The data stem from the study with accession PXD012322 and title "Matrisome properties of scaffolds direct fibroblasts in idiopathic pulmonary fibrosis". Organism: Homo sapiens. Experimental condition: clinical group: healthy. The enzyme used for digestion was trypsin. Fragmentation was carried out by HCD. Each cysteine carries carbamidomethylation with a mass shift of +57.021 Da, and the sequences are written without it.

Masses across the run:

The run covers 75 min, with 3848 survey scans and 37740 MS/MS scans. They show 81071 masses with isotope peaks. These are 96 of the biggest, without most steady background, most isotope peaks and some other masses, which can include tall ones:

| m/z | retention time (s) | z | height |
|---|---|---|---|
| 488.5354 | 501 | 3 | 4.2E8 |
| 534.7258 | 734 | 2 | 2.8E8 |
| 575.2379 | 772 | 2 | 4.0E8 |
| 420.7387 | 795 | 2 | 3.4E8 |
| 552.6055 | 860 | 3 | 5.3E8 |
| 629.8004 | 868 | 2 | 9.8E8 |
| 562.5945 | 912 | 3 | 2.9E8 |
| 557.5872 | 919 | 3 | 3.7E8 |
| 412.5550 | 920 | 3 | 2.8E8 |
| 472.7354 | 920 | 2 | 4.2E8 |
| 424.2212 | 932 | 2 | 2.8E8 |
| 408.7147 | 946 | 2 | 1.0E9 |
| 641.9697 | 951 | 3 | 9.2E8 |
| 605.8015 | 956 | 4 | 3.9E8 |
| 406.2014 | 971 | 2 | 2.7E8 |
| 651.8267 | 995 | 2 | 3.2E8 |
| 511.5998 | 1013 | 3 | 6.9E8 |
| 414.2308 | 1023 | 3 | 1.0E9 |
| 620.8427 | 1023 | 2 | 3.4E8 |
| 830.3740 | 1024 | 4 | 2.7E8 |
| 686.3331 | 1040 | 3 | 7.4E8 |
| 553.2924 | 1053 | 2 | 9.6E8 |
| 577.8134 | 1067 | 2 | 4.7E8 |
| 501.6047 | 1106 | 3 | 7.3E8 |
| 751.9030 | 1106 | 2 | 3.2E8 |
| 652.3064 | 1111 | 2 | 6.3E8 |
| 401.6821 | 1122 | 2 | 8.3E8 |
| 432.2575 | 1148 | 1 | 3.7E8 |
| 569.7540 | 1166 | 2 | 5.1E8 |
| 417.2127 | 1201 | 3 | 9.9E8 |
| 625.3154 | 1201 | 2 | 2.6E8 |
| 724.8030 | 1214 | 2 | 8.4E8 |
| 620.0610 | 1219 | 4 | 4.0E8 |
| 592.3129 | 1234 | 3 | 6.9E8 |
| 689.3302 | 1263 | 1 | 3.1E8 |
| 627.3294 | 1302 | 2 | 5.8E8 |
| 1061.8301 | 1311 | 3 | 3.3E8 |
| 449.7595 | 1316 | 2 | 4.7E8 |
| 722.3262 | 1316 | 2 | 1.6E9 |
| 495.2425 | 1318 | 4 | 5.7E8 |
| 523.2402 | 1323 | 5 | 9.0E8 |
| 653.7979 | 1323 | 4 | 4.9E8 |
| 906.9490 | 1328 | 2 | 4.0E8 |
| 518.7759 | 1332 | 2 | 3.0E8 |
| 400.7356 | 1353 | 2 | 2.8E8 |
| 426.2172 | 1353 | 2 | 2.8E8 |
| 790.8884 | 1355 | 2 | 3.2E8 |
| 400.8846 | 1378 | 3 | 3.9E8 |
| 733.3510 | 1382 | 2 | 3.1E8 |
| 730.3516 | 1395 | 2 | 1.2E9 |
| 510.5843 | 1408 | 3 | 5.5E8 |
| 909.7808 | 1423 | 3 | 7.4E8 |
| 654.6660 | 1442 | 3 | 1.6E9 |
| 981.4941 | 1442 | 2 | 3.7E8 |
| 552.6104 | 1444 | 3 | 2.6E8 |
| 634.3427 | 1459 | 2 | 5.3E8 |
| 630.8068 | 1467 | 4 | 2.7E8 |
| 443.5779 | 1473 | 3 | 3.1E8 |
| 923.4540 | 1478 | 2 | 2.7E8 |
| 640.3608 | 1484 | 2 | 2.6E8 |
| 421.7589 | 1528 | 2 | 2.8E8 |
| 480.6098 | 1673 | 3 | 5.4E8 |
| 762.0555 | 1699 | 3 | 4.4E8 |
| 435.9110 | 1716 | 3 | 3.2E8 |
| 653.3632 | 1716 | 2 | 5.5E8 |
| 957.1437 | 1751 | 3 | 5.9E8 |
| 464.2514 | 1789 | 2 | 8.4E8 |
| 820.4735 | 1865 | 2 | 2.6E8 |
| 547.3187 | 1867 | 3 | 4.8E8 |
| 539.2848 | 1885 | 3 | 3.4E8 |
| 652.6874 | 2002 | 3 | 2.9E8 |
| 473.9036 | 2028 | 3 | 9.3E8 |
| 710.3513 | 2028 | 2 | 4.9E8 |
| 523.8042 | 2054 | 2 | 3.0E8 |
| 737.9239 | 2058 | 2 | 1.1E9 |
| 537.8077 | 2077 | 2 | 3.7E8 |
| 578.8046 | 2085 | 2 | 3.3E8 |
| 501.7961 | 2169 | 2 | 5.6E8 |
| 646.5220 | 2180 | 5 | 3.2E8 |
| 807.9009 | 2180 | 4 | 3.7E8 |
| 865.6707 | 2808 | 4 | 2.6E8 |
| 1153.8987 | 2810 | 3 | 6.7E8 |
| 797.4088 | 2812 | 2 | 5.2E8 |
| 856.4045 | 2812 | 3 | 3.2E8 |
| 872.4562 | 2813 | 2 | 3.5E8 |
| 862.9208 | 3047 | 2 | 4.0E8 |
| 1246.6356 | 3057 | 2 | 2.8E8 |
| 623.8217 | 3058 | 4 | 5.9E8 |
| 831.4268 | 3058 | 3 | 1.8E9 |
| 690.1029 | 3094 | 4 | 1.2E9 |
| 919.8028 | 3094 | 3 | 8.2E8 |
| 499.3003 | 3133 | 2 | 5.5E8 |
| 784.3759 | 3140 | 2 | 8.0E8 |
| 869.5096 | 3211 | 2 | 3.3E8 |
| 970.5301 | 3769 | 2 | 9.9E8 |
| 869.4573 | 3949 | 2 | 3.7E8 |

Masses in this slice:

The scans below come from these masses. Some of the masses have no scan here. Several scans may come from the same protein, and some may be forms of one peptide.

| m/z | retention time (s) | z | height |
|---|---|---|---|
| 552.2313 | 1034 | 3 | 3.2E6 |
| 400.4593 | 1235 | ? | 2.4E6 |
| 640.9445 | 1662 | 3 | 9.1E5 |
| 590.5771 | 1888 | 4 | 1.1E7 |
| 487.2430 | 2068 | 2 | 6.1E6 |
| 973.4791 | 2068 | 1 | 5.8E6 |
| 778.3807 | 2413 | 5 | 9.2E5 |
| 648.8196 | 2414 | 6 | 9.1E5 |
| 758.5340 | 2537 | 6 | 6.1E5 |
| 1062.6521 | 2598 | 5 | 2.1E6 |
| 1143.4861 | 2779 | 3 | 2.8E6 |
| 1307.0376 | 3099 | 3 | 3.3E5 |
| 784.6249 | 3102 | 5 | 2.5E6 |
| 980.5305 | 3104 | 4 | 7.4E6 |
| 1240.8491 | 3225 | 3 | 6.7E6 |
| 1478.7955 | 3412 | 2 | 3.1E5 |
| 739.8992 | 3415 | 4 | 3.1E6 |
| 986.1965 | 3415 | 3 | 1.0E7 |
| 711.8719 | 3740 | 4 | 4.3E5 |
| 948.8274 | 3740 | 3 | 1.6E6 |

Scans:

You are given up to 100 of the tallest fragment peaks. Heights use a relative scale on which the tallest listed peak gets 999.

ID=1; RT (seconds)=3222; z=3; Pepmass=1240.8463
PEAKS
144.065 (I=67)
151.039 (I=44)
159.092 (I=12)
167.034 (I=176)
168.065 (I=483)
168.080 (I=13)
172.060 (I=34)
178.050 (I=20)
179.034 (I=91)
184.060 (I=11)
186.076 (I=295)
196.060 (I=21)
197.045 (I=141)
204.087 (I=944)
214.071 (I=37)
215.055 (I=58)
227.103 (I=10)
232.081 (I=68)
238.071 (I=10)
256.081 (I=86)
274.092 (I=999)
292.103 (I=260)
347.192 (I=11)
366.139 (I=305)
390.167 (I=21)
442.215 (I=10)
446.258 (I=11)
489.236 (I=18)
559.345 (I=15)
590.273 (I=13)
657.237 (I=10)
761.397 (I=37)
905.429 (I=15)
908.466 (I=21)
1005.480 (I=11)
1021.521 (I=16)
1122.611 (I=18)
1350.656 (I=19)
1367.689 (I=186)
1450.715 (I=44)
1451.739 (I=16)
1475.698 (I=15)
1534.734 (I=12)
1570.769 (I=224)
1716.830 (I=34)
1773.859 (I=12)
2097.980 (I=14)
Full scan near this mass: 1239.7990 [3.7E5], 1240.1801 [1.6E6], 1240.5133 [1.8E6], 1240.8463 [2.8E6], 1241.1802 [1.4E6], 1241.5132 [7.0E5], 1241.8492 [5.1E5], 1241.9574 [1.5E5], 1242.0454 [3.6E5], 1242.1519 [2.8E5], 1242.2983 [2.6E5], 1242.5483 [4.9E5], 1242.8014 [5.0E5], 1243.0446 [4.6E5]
Match: N[+2350.8304]MTLFSDLVAEK with an M+2 precursor
Match confidence: 0.90
Source protein: Collagen alpha-2(VI) chain (COL6A2, P12110)
Annotated peaks:
| m/z | ion |
|---|---|
| 347.192 | y(3) |
| 446.258 | y(4) |
| 559.345 | y(5) |
| 761.397 | y(7) |
| 908.466 | y(8) |
| 1122.611 | y(10) |
| 1021.521 | b(9) |
| 442.215 | b(4)-H2O |
| 590.273 | b(5)-NH3 |
| 144.065 | ox HexNAc fragment |
| 168.065 | ox HexNAc-2H2O |
| 186.076 | ox HexNAc-H2O |
| 204.087 | ox HexNAc |
| 274.092 | ox NeuAc-H2O |
| 292.103 | ox NeuAc |
| 366.139 | ox HexHexNAc |
| 657.237 | ox HexHexNAcNeuAc |
| 1367.689 | Y0 |
| 1570.769 | Y1 |
| 1716.830 | Y1+Fuc |
| 1773.859 | Y2 |
| 2097.980 | Y4 |

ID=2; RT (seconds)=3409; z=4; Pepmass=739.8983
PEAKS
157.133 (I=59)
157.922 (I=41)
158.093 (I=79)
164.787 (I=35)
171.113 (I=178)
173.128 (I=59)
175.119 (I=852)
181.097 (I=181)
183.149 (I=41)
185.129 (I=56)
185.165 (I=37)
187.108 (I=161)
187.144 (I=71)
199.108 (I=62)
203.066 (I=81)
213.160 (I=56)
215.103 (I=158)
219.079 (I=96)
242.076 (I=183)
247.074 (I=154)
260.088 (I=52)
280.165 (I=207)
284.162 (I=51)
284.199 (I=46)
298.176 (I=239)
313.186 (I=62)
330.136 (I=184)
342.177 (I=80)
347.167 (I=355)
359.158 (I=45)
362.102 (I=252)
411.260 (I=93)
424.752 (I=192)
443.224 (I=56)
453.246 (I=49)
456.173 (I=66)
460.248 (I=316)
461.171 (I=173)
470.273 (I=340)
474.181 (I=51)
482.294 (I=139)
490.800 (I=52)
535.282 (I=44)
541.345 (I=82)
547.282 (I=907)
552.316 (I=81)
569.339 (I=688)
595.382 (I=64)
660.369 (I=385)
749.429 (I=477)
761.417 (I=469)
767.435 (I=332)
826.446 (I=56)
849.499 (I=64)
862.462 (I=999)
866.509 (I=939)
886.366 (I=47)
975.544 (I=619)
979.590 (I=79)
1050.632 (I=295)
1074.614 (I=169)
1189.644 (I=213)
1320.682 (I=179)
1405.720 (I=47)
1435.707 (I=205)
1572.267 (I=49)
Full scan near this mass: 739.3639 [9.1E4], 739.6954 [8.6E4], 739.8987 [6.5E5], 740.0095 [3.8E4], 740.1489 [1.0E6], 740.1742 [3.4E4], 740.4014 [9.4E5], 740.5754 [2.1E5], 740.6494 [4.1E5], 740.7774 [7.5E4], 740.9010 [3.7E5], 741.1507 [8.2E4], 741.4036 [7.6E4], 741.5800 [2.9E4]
Match: KQNVVPTVLALGSDVDMDVLTTLSLGDR
Match confidence: 0.99
Source protein: Collagen alpha-2(VI) chain (COL6A2, P12110)
Annotated peaks:
| m/z | ion |
|---|---|
| 175.119 | y(1) |
| 347.167 | y(3) |
| 460.248 | y(4) |
| 547.282 | y(5) |
| 660.369 | y(6) |
| 761.417 | y(7) |
| 862.462 | y(8) |
| 975.544 | y(9) |
| 1074.614 | y(10) |
| 1189.644 | y(11) |
| 1320.682 | y(12) |
| 1435.707 | y(13) |
| 470.273 | b(4) |
| 569.339 | b(5) |
| 767.435 | b(7) |
| 866.509 | b(8) |
| 979.590 | b(9) |
| 1050.632 | b(10) |
| 158.093 | y(1)-NH3 |
| 330.136 | y(3)-NH3 |
| 443.224 | y(4)-NH3 |
| 1405.720 | y(27)-H2O²⁺ |
| 453.246 | b(4)-NH3 |
| 552.316 | b(5)-NH3 |
| 749.429 | b(7)-H2O |
| 424.752 | b(8)-H2O²⁺ |
| 541.345 | a(5) |
| 157.133 | int(LA-CO) |
| 171.113 | int(LG) |
| 181.097 | int(PT-H2O) |
| 185.129 | int(LA) |
| 185.165 | int(VL-CO) |
| 187.108 | int(DV-CO) |
| 199.108 | int(PT) |
| 203.066 | int(SD) |
| 213.160 | int(VL) |
| 215.103 | int(DV) |
| 219.079 | int(DM-CO) |
| 242.076 | int(GSD-H2O) |
| 247.074 | int(DM) |
| 260.088 | int(GSD) |
| 280.165 | int(VPT-H2O) |
| 284.199 | int(VLA) |
| 298.176 | int(VPT) |
| 313.186 | int(NVV) |
| 342.177 | int(QNV) |
| 359.158 | int(GSDV) |
| 362.102 | int(DMD) |
| 411.260 | int(PTVL) |
| 461.171 | int(DVDM) |
| 482.294 | int(PTVLA) |
| 595.382 | int(PTVLAL) |

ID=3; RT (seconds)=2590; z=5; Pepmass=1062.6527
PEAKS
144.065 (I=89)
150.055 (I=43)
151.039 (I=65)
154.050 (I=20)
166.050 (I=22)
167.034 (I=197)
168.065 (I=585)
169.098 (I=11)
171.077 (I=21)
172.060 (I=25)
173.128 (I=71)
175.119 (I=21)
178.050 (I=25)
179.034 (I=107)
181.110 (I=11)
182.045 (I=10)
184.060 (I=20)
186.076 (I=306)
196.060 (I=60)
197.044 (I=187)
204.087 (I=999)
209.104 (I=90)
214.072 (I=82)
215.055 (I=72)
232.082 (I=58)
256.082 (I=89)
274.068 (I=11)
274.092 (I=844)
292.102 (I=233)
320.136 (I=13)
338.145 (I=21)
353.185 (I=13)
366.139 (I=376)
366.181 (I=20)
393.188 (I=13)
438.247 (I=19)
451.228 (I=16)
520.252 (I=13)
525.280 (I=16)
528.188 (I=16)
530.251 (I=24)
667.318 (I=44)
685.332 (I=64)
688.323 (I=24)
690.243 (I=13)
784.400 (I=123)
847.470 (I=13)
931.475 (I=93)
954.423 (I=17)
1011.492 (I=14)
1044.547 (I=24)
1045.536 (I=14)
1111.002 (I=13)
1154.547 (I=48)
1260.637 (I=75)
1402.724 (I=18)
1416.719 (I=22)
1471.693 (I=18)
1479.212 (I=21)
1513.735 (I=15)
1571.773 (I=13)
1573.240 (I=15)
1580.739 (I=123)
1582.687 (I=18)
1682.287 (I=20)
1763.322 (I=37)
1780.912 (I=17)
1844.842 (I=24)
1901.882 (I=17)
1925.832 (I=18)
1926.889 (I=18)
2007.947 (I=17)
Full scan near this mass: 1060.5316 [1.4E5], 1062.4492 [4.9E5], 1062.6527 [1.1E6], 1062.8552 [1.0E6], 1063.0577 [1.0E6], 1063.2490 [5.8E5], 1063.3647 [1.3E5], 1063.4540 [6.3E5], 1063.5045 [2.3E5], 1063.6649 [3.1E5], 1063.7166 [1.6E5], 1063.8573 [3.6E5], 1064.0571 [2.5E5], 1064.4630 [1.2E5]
Match: HAELSFVFLTDGVTGNDSLHESAHSMR, glycosylated (about 2352 Da of glycan, composition uncertain)
Match confidence: 0.90
Source protein: Collagen alpha-2(VI) chain (COL6A2, P12110)
Annotated peaks:
| m/z | ion |
|---|---|
| 175.119 | y(1) |
| 393.188 | y(3) |
| 530.251 | y(4) |
| 688.323 | y(6) |
| 954.423 | y(8) |
| 1154.547 | y(10) |
| 209.104 | b(2) |
| 338.145 | b(3) |
| 451.228 | b(4) |
| 685.332 | b(6) |
| 784.400 | b(7) |
| 931.475 | b(8) |
| 1044.547 | b(9) |
| 1260.637 | b(11) |
| 1416.719 | b(13) |
| 320.136 | b(3)-H2O |
| 520.252 | b(5)-H2O |
| 667.318 | b(6)-H2O |
| 181.110 | a(2) |
| 144.065 | ox HexNAc fragment |
| 168.065 | ox HexNAc-2H2O |
| 186.076 | ox HexNAc-H2O |
| 204.087 | ox HexNAc |
| 274.092 | ox NeuAc-H2O |
| 292.102 | ox NeuAc |
| 366.139 | ox HexHexNAc |
| 528.188 | ox Hex2HexNAc |
| 1479.212 | Y0²⁺ |
| 1580.739 | Y1²⁺ |
| 1682.287 | Y2²⁺ |
| 1763.322 | Y3²⁺ |

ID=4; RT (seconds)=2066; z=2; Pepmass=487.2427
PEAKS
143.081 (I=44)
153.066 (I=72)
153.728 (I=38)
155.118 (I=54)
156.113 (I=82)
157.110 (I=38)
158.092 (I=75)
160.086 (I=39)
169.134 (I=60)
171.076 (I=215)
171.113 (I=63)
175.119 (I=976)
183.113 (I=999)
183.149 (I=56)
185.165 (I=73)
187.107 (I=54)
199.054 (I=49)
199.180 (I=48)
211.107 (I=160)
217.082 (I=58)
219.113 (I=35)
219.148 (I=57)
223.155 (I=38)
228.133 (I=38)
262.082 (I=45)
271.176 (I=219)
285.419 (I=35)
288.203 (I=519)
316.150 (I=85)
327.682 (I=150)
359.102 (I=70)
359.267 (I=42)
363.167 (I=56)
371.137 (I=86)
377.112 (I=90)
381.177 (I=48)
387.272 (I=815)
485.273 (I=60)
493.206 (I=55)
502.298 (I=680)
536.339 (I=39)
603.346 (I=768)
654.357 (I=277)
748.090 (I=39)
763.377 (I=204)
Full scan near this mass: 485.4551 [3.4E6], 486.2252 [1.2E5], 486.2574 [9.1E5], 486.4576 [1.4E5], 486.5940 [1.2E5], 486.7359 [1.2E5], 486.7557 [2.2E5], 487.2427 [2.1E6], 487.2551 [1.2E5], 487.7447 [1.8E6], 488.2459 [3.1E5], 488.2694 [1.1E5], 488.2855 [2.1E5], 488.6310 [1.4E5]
Match: [-17.0265]-QVCTDVIR
Match confidence: 0.99
Source protein: Collagen alpha-1(XXI) chain (COL21A1, Q96P44)
Annotated peaks:
| m/z | ion |
|---|---|
| 175.119 | y(1) |
| 288.203 | y(2) |
| 387.272 | y(3) |
| 502.298 | y(4) |
| 603.346 | y(5) |
| 763.377 | y(6) |
| 211.107 | b(2) |
| 371.137 | b(3) |
| 157.110 | y(1)-H2O |
| 158.092 | y(1)-NH3 |
| 271.176 | y(2)-NH3 |
| 485.273 | y(4)-NH3 |
| 183.113 | a(2) |
| 217.082 | int(TD) |
| 316.150 | int(TDV) |
| 359.102 | int(CTD-H2O) |
| 377.112 | int(CTD) |

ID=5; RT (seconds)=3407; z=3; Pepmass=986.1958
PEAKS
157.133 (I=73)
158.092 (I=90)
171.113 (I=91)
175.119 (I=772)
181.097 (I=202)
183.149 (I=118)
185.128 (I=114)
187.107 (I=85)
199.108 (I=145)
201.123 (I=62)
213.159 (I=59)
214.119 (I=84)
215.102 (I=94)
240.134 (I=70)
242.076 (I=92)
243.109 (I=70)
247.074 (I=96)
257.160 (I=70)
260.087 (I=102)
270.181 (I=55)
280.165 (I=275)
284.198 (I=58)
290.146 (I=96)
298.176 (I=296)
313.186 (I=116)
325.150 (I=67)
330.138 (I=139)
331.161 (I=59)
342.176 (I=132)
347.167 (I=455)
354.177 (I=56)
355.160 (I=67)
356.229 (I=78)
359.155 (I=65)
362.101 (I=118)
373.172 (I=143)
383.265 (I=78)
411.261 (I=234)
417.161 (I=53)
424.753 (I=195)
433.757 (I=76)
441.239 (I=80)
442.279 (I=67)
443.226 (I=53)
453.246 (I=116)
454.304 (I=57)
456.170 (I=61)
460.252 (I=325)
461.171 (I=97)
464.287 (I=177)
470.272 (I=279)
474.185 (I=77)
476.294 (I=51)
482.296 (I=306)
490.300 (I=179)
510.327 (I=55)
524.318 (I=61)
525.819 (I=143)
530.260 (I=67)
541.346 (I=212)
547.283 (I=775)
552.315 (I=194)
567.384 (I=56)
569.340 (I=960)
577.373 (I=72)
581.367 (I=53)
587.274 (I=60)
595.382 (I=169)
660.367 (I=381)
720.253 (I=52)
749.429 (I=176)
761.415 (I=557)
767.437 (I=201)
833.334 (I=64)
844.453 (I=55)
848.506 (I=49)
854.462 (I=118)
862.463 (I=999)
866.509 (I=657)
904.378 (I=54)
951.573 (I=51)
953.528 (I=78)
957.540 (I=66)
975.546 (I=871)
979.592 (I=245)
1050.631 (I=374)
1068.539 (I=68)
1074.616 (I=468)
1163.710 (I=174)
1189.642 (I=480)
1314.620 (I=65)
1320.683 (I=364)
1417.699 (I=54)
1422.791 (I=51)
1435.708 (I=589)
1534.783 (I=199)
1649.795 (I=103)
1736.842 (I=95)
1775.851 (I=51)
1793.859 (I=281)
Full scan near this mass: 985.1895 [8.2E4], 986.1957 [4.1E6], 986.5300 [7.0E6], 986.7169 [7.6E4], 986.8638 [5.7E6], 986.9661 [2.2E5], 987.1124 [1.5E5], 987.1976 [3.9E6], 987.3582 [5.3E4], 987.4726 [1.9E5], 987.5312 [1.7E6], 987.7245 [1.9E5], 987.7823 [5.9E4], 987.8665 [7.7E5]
Same neutral mass as scan 2, in a different charge state and at about the same time. Recurring here: scan 2's y(6), y(7), y(8), y(9), y(10), y(11), y(12) and y(13).
Match: KQNVVPTVLALGSDVDMDVLTTLSLGDR
Match confidence: 0.99
Source protein: Collagen alpha-2(VI) chain (COL6A2, P12110)
Annotated peaks:
| m/z | ion |
|---|---|
| 175.119 | y(1) |
| 290.146 | y(2) |
| 347.167 | y(3) |
| 460.252 | y(4) |
| 547.283 | y(5) |
| 660.367 | y(6) |
| 761.415 | y(7) |
| 862.463 | y(8) |
| 975.546 | y(9) |
| 1074.616 | y(10) |
| 1189.642 | y(11) |
| 1320.683 | y(12) |
| 1435.708 | y(13) |
| 1534.783 | y(14) |
| 1649.795 | y(15) |
| 1736.842 | y(16) |
| 1793.859 | y(17) |
| 257.160 | b(2) |
| 470.272 | b(4) |
| 569.340 | b(5) |
| 767.437 | b(7) |
| 866.509 | b(8) |
| 433.757 | b(8)²⁺ |
| 979.592 | b(9) |
| 490.300 | b(9)²⁺ |
| 1050.631 | b(10) |
| 525.819 | b(10)²⁺ |
| 1163.710 | b(11) |
| 1422.791 | b(14) |
| 158.092 | y(1)-NH3 |
| 330.138 | y(3)-NH3 |
| 443.226 | y(4)-NH3 |
| 530.260 | y(5)-NH3 |
| 844.453 | y(8)-H2O |
| 957.540 | y(9)-H2O |
| 1417.699 | y(13)-H2O |
| 1775.851 | y(17)-H2O |
| 240.134 | b(2)-NH3 |
| 354.177 | b(3)-NH3 |
| 453.246 | b(4)-NH3 |
| 552.315 | b(5)-NH3 |
| 749.429 | b(7)-H2O |
| 848.506 | b(8)-H2O |
| 424.753 | b(8)-H2O²⁺ |
| 442.279 | a(4) |
| 541.346 | a(5) |
| 157.133 | int(LA-CO) |
| 171.113 | int(LG) |
| 181.097 | int(PT-H2O) |
| 185.128 | int(LA) |
| 187.107 | int(DV-CO) |
| 199.108 | int(PT) |
| 201.123 | int(TV) |
| 213.159 | int(VL) |
| 214.119 | int(NV) |
| 215.102 | int(DV) |
| 242.076 | int(GSD-H2O) |
| 243.109 | int(QN) |
| 247.074 | int(DM) |
| 260.087 | int(GSD) |
| 280.165 | int(VPT-H2O) |
| 284.198 | int(VLA) |
| 298.176 | int(VPT) |
| 313.186 | int(NVV) |
| 342.176 | int(QNV) |
| 359.155 | int(GSDV) |
| 362.101 | int(DMD) |
| 373.172 | int(LGSD) |
| 411.261 | int(PTVL) |
| 417.161 | int(SDVD) |
| 461.171 | int(DVDM) |
| 482.296 | int(PTVLA) |
| 595.382 | int(PTVLAL) |

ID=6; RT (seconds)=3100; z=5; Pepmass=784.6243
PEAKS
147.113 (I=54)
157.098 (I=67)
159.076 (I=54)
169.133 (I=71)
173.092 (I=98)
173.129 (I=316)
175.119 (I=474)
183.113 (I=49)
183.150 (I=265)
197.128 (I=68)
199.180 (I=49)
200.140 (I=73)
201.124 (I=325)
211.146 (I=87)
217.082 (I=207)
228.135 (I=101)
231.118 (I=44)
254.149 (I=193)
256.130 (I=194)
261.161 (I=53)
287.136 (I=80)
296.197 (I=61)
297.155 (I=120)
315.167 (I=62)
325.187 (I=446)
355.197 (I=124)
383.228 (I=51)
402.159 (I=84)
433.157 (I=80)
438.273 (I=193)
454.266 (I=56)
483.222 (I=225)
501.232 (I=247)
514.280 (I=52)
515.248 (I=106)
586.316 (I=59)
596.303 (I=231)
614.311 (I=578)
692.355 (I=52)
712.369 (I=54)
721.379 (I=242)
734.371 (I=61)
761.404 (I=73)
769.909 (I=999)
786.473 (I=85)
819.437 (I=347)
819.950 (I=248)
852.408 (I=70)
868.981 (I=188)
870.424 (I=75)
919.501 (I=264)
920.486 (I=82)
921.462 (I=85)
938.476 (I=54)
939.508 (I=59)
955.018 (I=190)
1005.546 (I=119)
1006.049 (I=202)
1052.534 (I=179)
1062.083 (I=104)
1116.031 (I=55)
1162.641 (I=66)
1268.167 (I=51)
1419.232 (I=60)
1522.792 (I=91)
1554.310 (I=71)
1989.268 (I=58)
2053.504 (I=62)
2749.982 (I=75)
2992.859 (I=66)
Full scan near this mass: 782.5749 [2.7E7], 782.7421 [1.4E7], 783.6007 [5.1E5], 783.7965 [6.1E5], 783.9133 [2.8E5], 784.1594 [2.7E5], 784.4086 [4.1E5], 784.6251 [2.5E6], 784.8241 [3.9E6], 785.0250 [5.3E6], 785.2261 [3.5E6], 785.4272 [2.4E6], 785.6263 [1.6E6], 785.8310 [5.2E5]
Match: VGSAADIPINISETDLSLLTATVVPPSGREEPCLLKR
Match confidence: 0.90
Source protein: Filamin-A (FLNA, P21333)
Annotated peaks:
| m/z | ion |
|---|---|
| 175.119 | y(1) |
| 786.473 | y(6) |
| 721.379 | y(12)²⁺ |
| 769.909 | y(13)²⁺ |
| 819.437 | y(14)²⁺ |
| 868.981 | y(15)²⁺ |
| 919.501 | y(16)²⁺ |
| 955.018 | y(17)²⁺ |
| 1005.546 | y(18)²⁺ |
| 1062.083 | y(19)²⁺ |
| 157.098 | b(2) |
| 315.167 | b(4) |
| 501.232 | b(6) |
| 614.311 | b(7) |
| 200.140 | y(3)-NH3²⁺ |
| 712.369 | y(12)-H2O²⁺ |
| 761.404 | y(13)-NH3²⁺ |
| 297.155 | b(4)-H2O |
| 483.222 | b(6)-H2O |
| 596.303 | b(7)-H2O |
| 920.486 | b(10)-H2O |
| 921.462 | b(10)-NH3 |
| 586.316 | a(7) |
| 159.076 | int(SA) |
| 169.133 | int(VP-CO) |
| 173.092 | int(TA) |
| 173.129 | int(IS-CO) |
| 183.113 | int(IS-H2O) |
| 183.150 | int(IP-CO) |
| 197.128 | int(VP) |
| 201.124 | int(IS) |
| 211.146 | int(IP) |
| 217.082 | int(SE) |
| 228.135 | int(IN) |
| 287.136 | int(GSAA) |
| 296.197 | int(VVP) |
| 325.187 | int(PIN) |
| 433.157 | int(SETD) |
| 438.273 | int(IPIN) |
| 1006.049 | y(18)²⁺ iso1 |

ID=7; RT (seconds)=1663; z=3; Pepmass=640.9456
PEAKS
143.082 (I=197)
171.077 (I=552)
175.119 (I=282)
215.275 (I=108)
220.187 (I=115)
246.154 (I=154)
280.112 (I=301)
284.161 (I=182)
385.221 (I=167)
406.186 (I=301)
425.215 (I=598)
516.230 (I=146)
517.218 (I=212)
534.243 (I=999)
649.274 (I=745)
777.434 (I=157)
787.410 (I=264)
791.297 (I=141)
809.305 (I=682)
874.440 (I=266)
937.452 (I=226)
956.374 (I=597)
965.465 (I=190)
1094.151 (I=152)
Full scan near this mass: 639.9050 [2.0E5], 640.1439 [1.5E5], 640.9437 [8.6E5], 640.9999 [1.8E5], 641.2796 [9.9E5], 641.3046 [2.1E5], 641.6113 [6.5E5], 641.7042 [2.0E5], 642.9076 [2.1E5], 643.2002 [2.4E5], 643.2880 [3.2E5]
Match: LDRVYGTCFCDQACR
Match confidence: 0.99
Source protein: Somatomedin-B and thrombospondin type-1 domain-containing protein (SBSPON, Q8IVN8)
Annotated peaks:
| m/z | ion |
|---|---|
| 175.119 | y(1) |
| 406.186 | y(3) |
| 534.243 | y(4) |
| 649.274 | y(5) |
| 809.305 | y(6) |
| 956.374 | y(7) |
| 385.221 | b(3) |
| 965.465 | b(8) |
| 517.218 | y(4)-NH3 |
| 791.297 | y(6)-H2O |
| 787.410 | b(7)-H2O |
| 937.452 | a(8) |

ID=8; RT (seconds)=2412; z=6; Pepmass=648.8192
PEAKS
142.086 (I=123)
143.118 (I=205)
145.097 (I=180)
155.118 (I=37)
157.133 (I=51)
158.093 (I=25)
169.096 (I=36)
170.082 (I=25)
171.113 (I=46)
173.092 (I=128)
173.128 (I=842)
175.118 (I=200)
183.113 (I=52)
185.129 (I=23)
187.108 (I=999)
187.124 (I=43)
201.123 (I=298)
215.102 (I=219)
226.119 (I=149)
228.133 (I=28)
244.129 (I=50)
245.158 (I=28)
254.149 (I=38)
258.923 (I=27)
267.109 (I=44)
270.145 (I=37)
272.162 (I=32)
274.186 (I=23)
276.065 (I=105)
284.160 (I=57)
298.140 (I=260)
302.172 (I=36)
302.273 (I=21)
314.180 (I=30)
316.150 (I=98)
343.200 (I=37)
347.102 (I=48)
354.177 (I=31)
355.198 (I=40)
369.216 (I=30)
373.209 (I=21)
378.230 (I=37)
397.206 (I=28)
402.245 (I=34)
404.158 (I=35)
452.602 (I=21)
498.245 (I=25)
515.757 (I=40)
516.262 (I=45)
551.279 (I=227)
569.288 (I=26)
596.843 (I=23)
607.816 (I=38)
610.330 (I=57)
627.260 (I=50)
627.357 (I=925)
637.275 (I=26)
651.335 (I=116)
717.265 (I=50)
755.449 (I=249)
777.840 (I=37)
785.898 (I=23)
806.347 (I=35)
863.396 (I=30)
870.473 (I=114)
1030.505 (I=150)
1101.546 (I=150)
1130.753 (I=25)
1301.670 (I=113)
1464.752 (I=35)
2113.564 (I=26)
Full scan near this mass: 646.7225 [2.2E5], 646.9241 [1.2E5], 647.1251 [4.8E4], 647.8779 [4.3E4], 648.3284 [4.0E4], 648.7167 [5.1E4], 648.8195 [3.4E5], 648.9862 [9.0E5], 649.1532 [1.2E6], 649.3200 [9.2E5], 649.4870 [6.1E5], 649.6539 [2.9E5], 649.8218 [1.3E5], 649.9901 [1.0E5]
Match: DVTVTAIGIGDMFHEKHESENLYSIACDKPQQVR
Match confidence: 0.90
Source protein: Collagen alpha-2(VI) chain (COL6A2, P12110)
Annotated peaks:
| m/z | ion |
|---|---|
| 175.118 | y(1) |
| 274.186 | y(2) |
| 402.245 | y(3) |
| 627.357 | y(5) |
| 314.180 | y(5)²⁺ |
| 755.449 | y(6) |
| 378.230 | y(6)²⁺ |
| 870.473 | y(7) |
| 1030.505 | y(8) |
| 515.757 | y(8)²⁺ |
| 1101.546 | y(9) |
| 551.279 | y(9)²⁺ |
| 607.816 | y(10)²⁺ |
| 1301.670 | y(11) |
| 651.335 | y(11)²⁺ |
| 215.102 | b(2) |
| 316.150 | b(3) |
| 516.262 | b(5) |
| 158.093 | y(1)-NH3 |
| 610.330 | y(5)-NH3 |
| 298.140 | b(3)-H2O |
| 397.206 | b(4)-H2O |
| 569.288 | b(6)-H2O |
| 187.108 | a(2) |
| 143.118 | int(IG-CO) |
| 145.097 | int(TA-CO) |
| 157.133 | int(AI-CO) |
| 171.113 | int(IG) |
| 173.092 | int(TA) |
| 173.128 | int(VT-CO) |
| 183.113 | int(VT-H2O) |
| 185.129 | int(AI) |
| 201.123 | int(VT) |
| 226.119 | int(PQ) |
| 228.133 | int(NL) |
| 244.129 | int(DK) |
| 254.149 | int(VTA-H2O) |
| 267.109 | int(HE) |
| 272.162 | int(VTA) |
| 276.065 | int(CD) |
| 284.160 | int(TVT-H2O) |
| 302.172 | int(TVT) |
| 343.200 | int(TAIG) |
| 347.102 | int(ACD) |
| 354.177 | int(PQQ) |
| 373.209 | int(TVTA) |
| 404.158 | int(CDK) |

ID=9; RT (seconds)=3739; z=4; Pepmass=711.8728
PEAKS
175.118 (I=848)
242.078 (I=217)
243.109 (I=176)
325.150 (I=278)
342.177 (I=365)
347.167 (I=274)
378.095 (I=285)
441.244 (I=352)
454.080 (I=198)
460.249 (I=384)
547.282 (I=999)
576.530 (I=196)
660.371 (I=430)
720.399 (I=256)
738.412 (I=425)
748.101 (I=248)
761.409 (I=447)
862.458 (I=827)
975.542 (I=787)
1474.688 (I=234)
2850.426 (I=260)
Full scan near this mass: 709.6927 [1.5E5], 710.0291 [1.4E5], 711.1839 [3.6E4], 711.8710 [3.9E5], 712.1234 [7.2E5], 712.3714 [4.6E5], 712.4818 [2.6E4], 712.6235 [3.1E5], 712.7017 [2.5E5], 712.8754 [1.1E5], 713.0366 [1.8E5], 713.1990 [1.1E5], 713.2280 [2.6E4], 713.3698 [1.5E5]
Compared with scan 2, the neutral mass is about 112.10 Da lighter. Recurring here: that scan's y(1), y(3), y(4), y(5), y(6), y(7), y(8) and y(9).
Match: QNVVPTVLALGSDVDM[+15.9949]DVLTTLSLGDR
Match confidence: 0.90
Source protein: Collagen alpha-2(VI) chain (COL6A2, P12110)
Annotated peaks:
| m/z | ion |
|---|---|
| 175.118 | y(1) |
| 347.167 | y(3) |
| 460.249 | y(4) |
| 547.282 | y(5) |
| 660.371 | y(6) |
| 761.409 | y(7) |
| 862.458 | y(8) |
| 975.542 | y(9) |
| 243.109 | b(2) |
| 342.177 | b(3) |
| 441.244 | b(4) |
| 738.412 | b(7) |
| 325.150 | b(3)-NH3 |
| 720.399 | b(7)-H2O |
| 378.095 | int(DM[+15.9949]D) |

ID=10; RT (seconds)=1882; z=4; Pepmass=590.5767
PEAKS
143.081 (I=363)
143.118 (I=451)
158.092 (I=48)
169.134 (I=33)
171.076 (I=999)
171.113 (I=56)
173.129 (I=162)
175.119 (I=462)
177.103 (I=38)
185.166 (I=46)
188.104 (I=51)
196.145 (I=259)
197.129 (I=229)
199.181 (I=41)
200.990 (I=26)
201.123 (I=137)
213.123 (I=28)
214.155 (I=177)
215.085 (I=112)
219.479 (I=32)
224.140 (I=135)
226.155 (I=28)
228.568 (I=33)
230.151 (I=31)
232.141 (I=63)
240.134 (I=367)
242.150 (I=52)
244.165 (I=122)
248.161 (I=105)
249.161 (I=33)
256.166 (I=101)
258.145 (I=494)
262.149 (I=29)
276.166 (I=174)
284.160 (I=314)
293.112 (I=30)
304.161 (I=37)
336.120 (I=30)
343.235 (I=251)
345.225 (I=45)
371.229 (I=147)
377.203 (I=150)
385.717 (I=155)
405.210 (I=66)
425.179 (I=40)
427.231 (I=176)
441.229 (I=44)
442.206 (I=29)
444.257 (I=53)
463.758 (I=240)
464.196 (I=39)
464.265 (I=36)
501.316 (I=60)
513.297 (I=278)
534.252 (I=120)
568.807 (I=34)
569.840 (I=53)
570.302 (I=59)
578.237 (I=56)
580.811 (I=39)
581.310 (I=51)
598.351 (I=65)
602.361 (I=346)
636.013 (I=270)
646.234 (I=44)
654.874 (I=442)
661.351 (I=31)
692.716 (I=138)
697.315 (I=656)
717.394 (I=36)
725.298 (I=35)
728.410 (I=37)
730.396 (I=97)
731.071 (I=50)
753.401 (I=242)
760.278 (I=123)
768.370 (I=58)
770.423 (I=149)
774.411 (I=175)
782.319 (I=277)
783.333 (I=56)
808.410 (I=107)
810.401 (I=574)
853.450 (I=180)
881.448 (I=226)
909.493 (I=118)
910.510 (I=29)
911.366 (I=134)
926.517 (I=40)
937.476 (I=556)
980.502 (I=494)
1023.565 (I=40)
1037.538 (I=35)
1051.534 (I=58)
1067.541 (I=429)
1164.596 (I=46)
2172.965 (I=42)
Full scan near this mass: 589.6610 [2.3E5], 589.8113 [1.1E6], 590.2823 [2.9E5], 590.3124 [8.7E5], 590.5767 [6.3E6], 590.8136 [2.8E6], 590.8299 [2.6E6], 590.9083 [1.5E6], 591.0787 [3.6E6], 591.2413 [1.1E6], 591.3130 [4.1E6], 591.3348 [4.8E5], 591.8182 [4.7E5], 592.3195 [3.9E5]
Match: GLP[+15.9949]GLP[+15.9949]GRDGVP[+15.9949]GLVGVP[+15.9949]GRP[+15.9949]GVR
Match confidence: 0.40
Source protein: Collagen alpha-1(XXI) chain (COL21A1, Q96P44), if the peptide is right
Annotated peaks:
| m/z | ion |
|---|---|
| 175.119 | y(1) |
| 444.257 | y(4) |
| 770.423 | y(7) |
| 385.717 | y(7)²⁺ |
| 926.517 | y(9) |
| 463.758 | y(9)²⁺ |
| 513.297 | y(10)²⁺ |
| 569.840 | y(11)²⁺ |
| 598.351 | y(12)²⁺ |
| 654.874 | y(13)²⁺ |
| 636.013 | y(19)³⁺ |
| 692.716 | y(21)³⁺ |
| 730.396 | y(22)³⁺ |
| 171.113 | b(2) |
| 284.160 | b(3) |
| 1164.596 | b(12) |
| 717.394 | b(15)²⁺ |
| 158.092 | y(1)-NH3 |
| 427.231 | y(4)-NH3 |
| 753.401 | y(7)-NH3 |
| 377.203 | y(7)-NH3²⁺ |
| 909.493 | y(9)-NH3 |
| 143.118 | a(2) |
| 256.166 | a(3) |
| 442.206 | int(P[+15.9949]GRD) |

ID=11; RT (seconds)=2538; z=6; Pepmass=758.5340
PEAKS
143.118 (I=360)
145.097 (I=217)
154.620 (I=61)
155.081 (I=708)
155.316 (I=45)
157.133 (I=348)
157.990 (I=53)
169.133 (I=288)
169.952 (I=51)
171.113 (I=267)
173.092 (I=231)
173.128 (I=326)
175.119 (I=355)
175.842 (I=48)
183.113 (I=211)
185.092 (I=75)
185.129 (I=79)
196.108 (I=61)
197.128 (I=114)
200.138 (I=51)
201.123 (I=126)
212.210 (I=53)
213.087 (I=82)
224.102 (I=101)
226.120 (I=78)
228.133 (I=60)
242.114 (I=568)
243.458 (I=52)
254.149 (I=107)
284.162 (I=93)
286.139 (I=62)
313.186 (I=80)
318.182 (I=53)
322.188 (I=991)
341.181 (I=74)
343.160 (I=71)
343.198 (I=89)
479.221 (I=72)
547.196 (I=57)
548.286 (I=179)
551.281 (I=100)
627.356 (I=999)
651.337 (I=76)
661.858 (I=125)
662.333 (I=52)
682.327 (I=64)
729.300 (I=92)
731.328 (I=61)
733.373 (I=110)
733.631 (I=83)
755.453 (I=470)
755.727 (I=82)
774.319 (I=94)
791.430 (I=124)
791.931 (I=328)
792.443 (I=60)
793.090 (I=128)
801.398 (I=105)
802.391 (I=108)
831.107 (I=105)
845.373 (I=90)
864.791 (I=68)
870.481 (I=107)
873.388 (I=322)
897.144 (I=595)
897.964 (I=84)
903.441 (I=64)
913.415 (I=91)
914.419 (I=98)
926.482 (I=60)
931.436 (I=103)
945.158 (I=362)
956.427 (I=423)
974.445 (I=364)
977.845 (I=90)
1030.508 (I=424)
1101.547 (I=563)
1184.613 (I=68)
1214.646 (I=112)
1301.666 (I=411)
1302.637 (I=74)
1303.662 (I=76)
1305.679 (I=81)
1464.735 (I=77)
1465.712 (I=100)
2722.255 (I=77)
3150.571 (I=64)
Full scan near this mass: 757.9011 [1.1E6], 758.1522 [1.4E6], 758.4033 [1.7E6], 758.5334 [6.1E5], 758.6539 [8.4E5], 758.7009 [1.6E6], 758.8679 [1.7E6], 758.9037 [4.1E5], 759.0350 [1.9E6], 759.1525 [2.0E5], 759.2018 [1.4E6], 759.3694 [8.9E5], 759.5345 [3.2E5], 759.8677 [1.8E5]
Match: [+43.0058]-ALCDRDVTVTAIGIGDMFHEKHESENLYSIACDKPQQVR
Match confidence: 0.35
Source protein: Collagen alpha-2(VI) chain (COL6A2, P12110), if the peptide is right
Annotated peaks:
| m/z | ion |
|---|---|
| 175.119 | y(1) |
| 627.356 | y(5) |
| 755.453 | y(6) |
| 870.481 | y(7) |
| 1030.508 | y(8) |
| 1101.547 | y(9) |
| 551.281 | y(9)²⁺ |
| 1214.646 | y(10) |
| 1301.666 | y(11) |
| 651.337 | y(11)²⁺ |
| 1464.735 | y(12) |
| 228.133 | b(2) |
| 774.319 | b(6) |
| 873.388 | b(7) |
| 974.445 | b(8) |
| 956.427 | b(8)-H2O |
| 200.138 | a(2) |
| 286.139 | int(IGD) |
| 341.181 | int(DKP) |
| 343.160 | int(GIGD) |
| 343.198 | int(TAIG) |
| 547.196 | int(CDRD) |

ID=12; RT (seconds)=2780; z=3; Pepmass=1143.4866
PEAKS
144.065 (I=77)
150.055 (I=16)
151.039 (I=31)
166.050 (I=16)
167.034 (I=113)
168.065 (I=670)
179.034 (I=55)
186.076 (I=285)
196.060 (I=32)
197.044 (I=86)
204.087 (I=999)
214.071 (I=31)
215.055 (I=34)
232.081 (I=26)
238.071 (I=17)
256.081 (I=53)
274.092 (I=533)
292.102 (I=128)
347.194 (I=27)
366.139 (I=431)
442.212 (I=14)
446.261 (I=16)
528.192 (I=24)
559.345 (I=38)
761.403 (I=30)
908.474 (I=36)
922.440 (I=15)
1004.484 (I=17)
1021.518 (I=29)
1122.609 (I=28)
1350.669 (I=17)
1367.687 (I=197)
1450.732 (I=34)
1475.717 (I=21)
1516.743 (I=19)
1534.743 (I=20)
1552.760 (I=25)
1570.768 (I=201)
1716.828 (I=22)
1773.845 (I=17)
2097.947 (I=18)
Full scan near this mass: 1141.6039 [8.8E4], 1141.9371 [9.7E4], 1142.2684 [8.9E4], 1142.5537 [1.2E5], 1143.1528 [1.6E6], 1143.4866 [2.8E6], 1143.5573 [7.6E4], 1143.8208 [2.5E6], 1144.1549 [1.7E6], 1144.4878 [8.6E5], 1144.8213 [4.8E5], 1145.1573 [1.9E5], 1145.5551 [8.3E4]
Match: N[+2059.7349]MTLFSDLVAEK with an M+1 precursor
Match confidence: 0.90
Source protein: Collagen alpha-2(VI) chain (COL6A2, P12110)
Annotated peaks:
| m/z | ion |
|---|---|
| 347.194 | y(3) |
| 446.261 | y(4) |
| 559.345 | y(5) |
| 761.403 | y(7) |
| 908.474 | y(8) |
| 1122.609 | y(10) |
| 922.440 | b(8) |
| 1021.518 | b(9) |
| 442.212 | b(4)-H2O |
| 1004.484 | b(9)-NH3 |
| 144.065 | ox HexNAc fragment |
| 168.065 | ox HexNAc-2H2O |
| 186.076 | ox HexNAc-H2O |
| 204.087 | ox HexNAc |
| 274.092 | ox NeuAc-H2O |
| 292.102 | ox NeuAc |
| 366.139 | ox HexHexNAc |
| 528.192 | ox Hex2HexNAc |
| 1367.687 | Y0 |
| 1570.768 | Y1 |
| 1716.828 | Y1+Fuc |
| 1773.845 | Y2 |
| 2097.947 | Y4 |

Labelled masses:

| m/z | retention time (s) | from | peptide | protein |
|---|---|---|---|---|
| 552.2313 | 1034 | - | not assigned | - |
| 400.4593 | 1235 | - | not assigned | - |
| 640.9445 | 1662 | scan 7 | LDRVYGTCFCDQACR | SBSPON |
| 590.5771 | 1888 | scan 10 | GLP[+15.9949]GLP[+15.9949]GRDGVP[+15.9949]GLVGVP[+15.9949]GRP[+15.9949]GVR (only a guess) | COL21A1, if the peptide is right |
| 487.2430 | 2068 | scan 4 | [-17.0265]-QVCTDVIR | COL21A1 |
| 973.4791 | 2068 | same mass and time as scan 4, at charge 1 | [-17.0265]-QVCTDVIR | COL21A1 |
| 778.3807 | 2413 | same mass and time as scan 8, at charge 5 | DVTVTAIGIGDMFHEKHESENLYSIACDKPQQVR | COL6A2 |
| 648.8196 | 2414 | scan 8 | DVTVTAIGIGDMFHEKHESENLYSIACDKPQQVR | COL6A2 |
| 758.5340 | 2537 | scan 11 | [+43.0058]-ALCDRDVTVTAIGIGDMFHEKHESENLYSIACDKPQQVR (only a guess) | COL6A2, if the peptide is right |
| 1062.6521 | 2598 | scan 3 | HAELSFVFLTDGVTGNDSLHESAHSMR carrying about 2352 Da of N-glycan of unsettled composition | COL6A2 |
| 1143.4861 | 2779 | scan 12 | N[+2059.7349]MTLFSDLVAEK with an M+1 precursor | COL6A2 |
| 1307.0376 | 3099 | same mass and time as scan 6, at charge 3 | VGSAADIPINISETDLSLLTATVVPPSGREEPCLLKR | FLNA |
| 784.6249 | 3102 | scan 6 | VGSAADIPINISETDLSLLTATVVPPSGREEPCLLKR | FLNA |
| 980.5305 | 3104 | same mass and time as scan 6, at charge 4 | VGSAADIPINISETDLSLLTATVVPPSGREEPCLLKR | FLNA |
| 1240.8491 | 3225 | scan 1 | N[+2350.8304]MTLFSDLVAEK with an M+2 precursor | COL6A2 |
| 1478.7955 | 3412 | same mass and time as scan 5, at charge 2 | KQNVVPTVLALGSDVDMDVLTTLSLGDR | COL6A2 |
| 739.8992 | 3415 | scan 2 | KQNVVPTVLALGSDVDMDVLTTLSLGDR | COL6A2 |
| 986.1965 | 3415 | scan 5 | KQNVVPTVLALGSDVDMDVLTTLSLGDR | COL6A2 |
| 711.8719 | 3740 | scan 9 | QNVVPTVLALGSDVDM[+15.9949]DVLTTLSLGDR | COL6A2 |
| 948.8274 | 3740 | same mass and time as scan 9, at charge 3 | QNVVPTVLALGSDVDM[+15.9949]DVLTTLSLGDR | COL6A2 |

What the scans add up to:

- Scans 1, 2, 3, 5, 8, 9 and 12: 5 peptides of Collagen alpha-2(VI) chain (COL6A2, P12110). These scans cover residues 751-796 and 939-993 of its 1019 residues. Scan 11 may belong here too.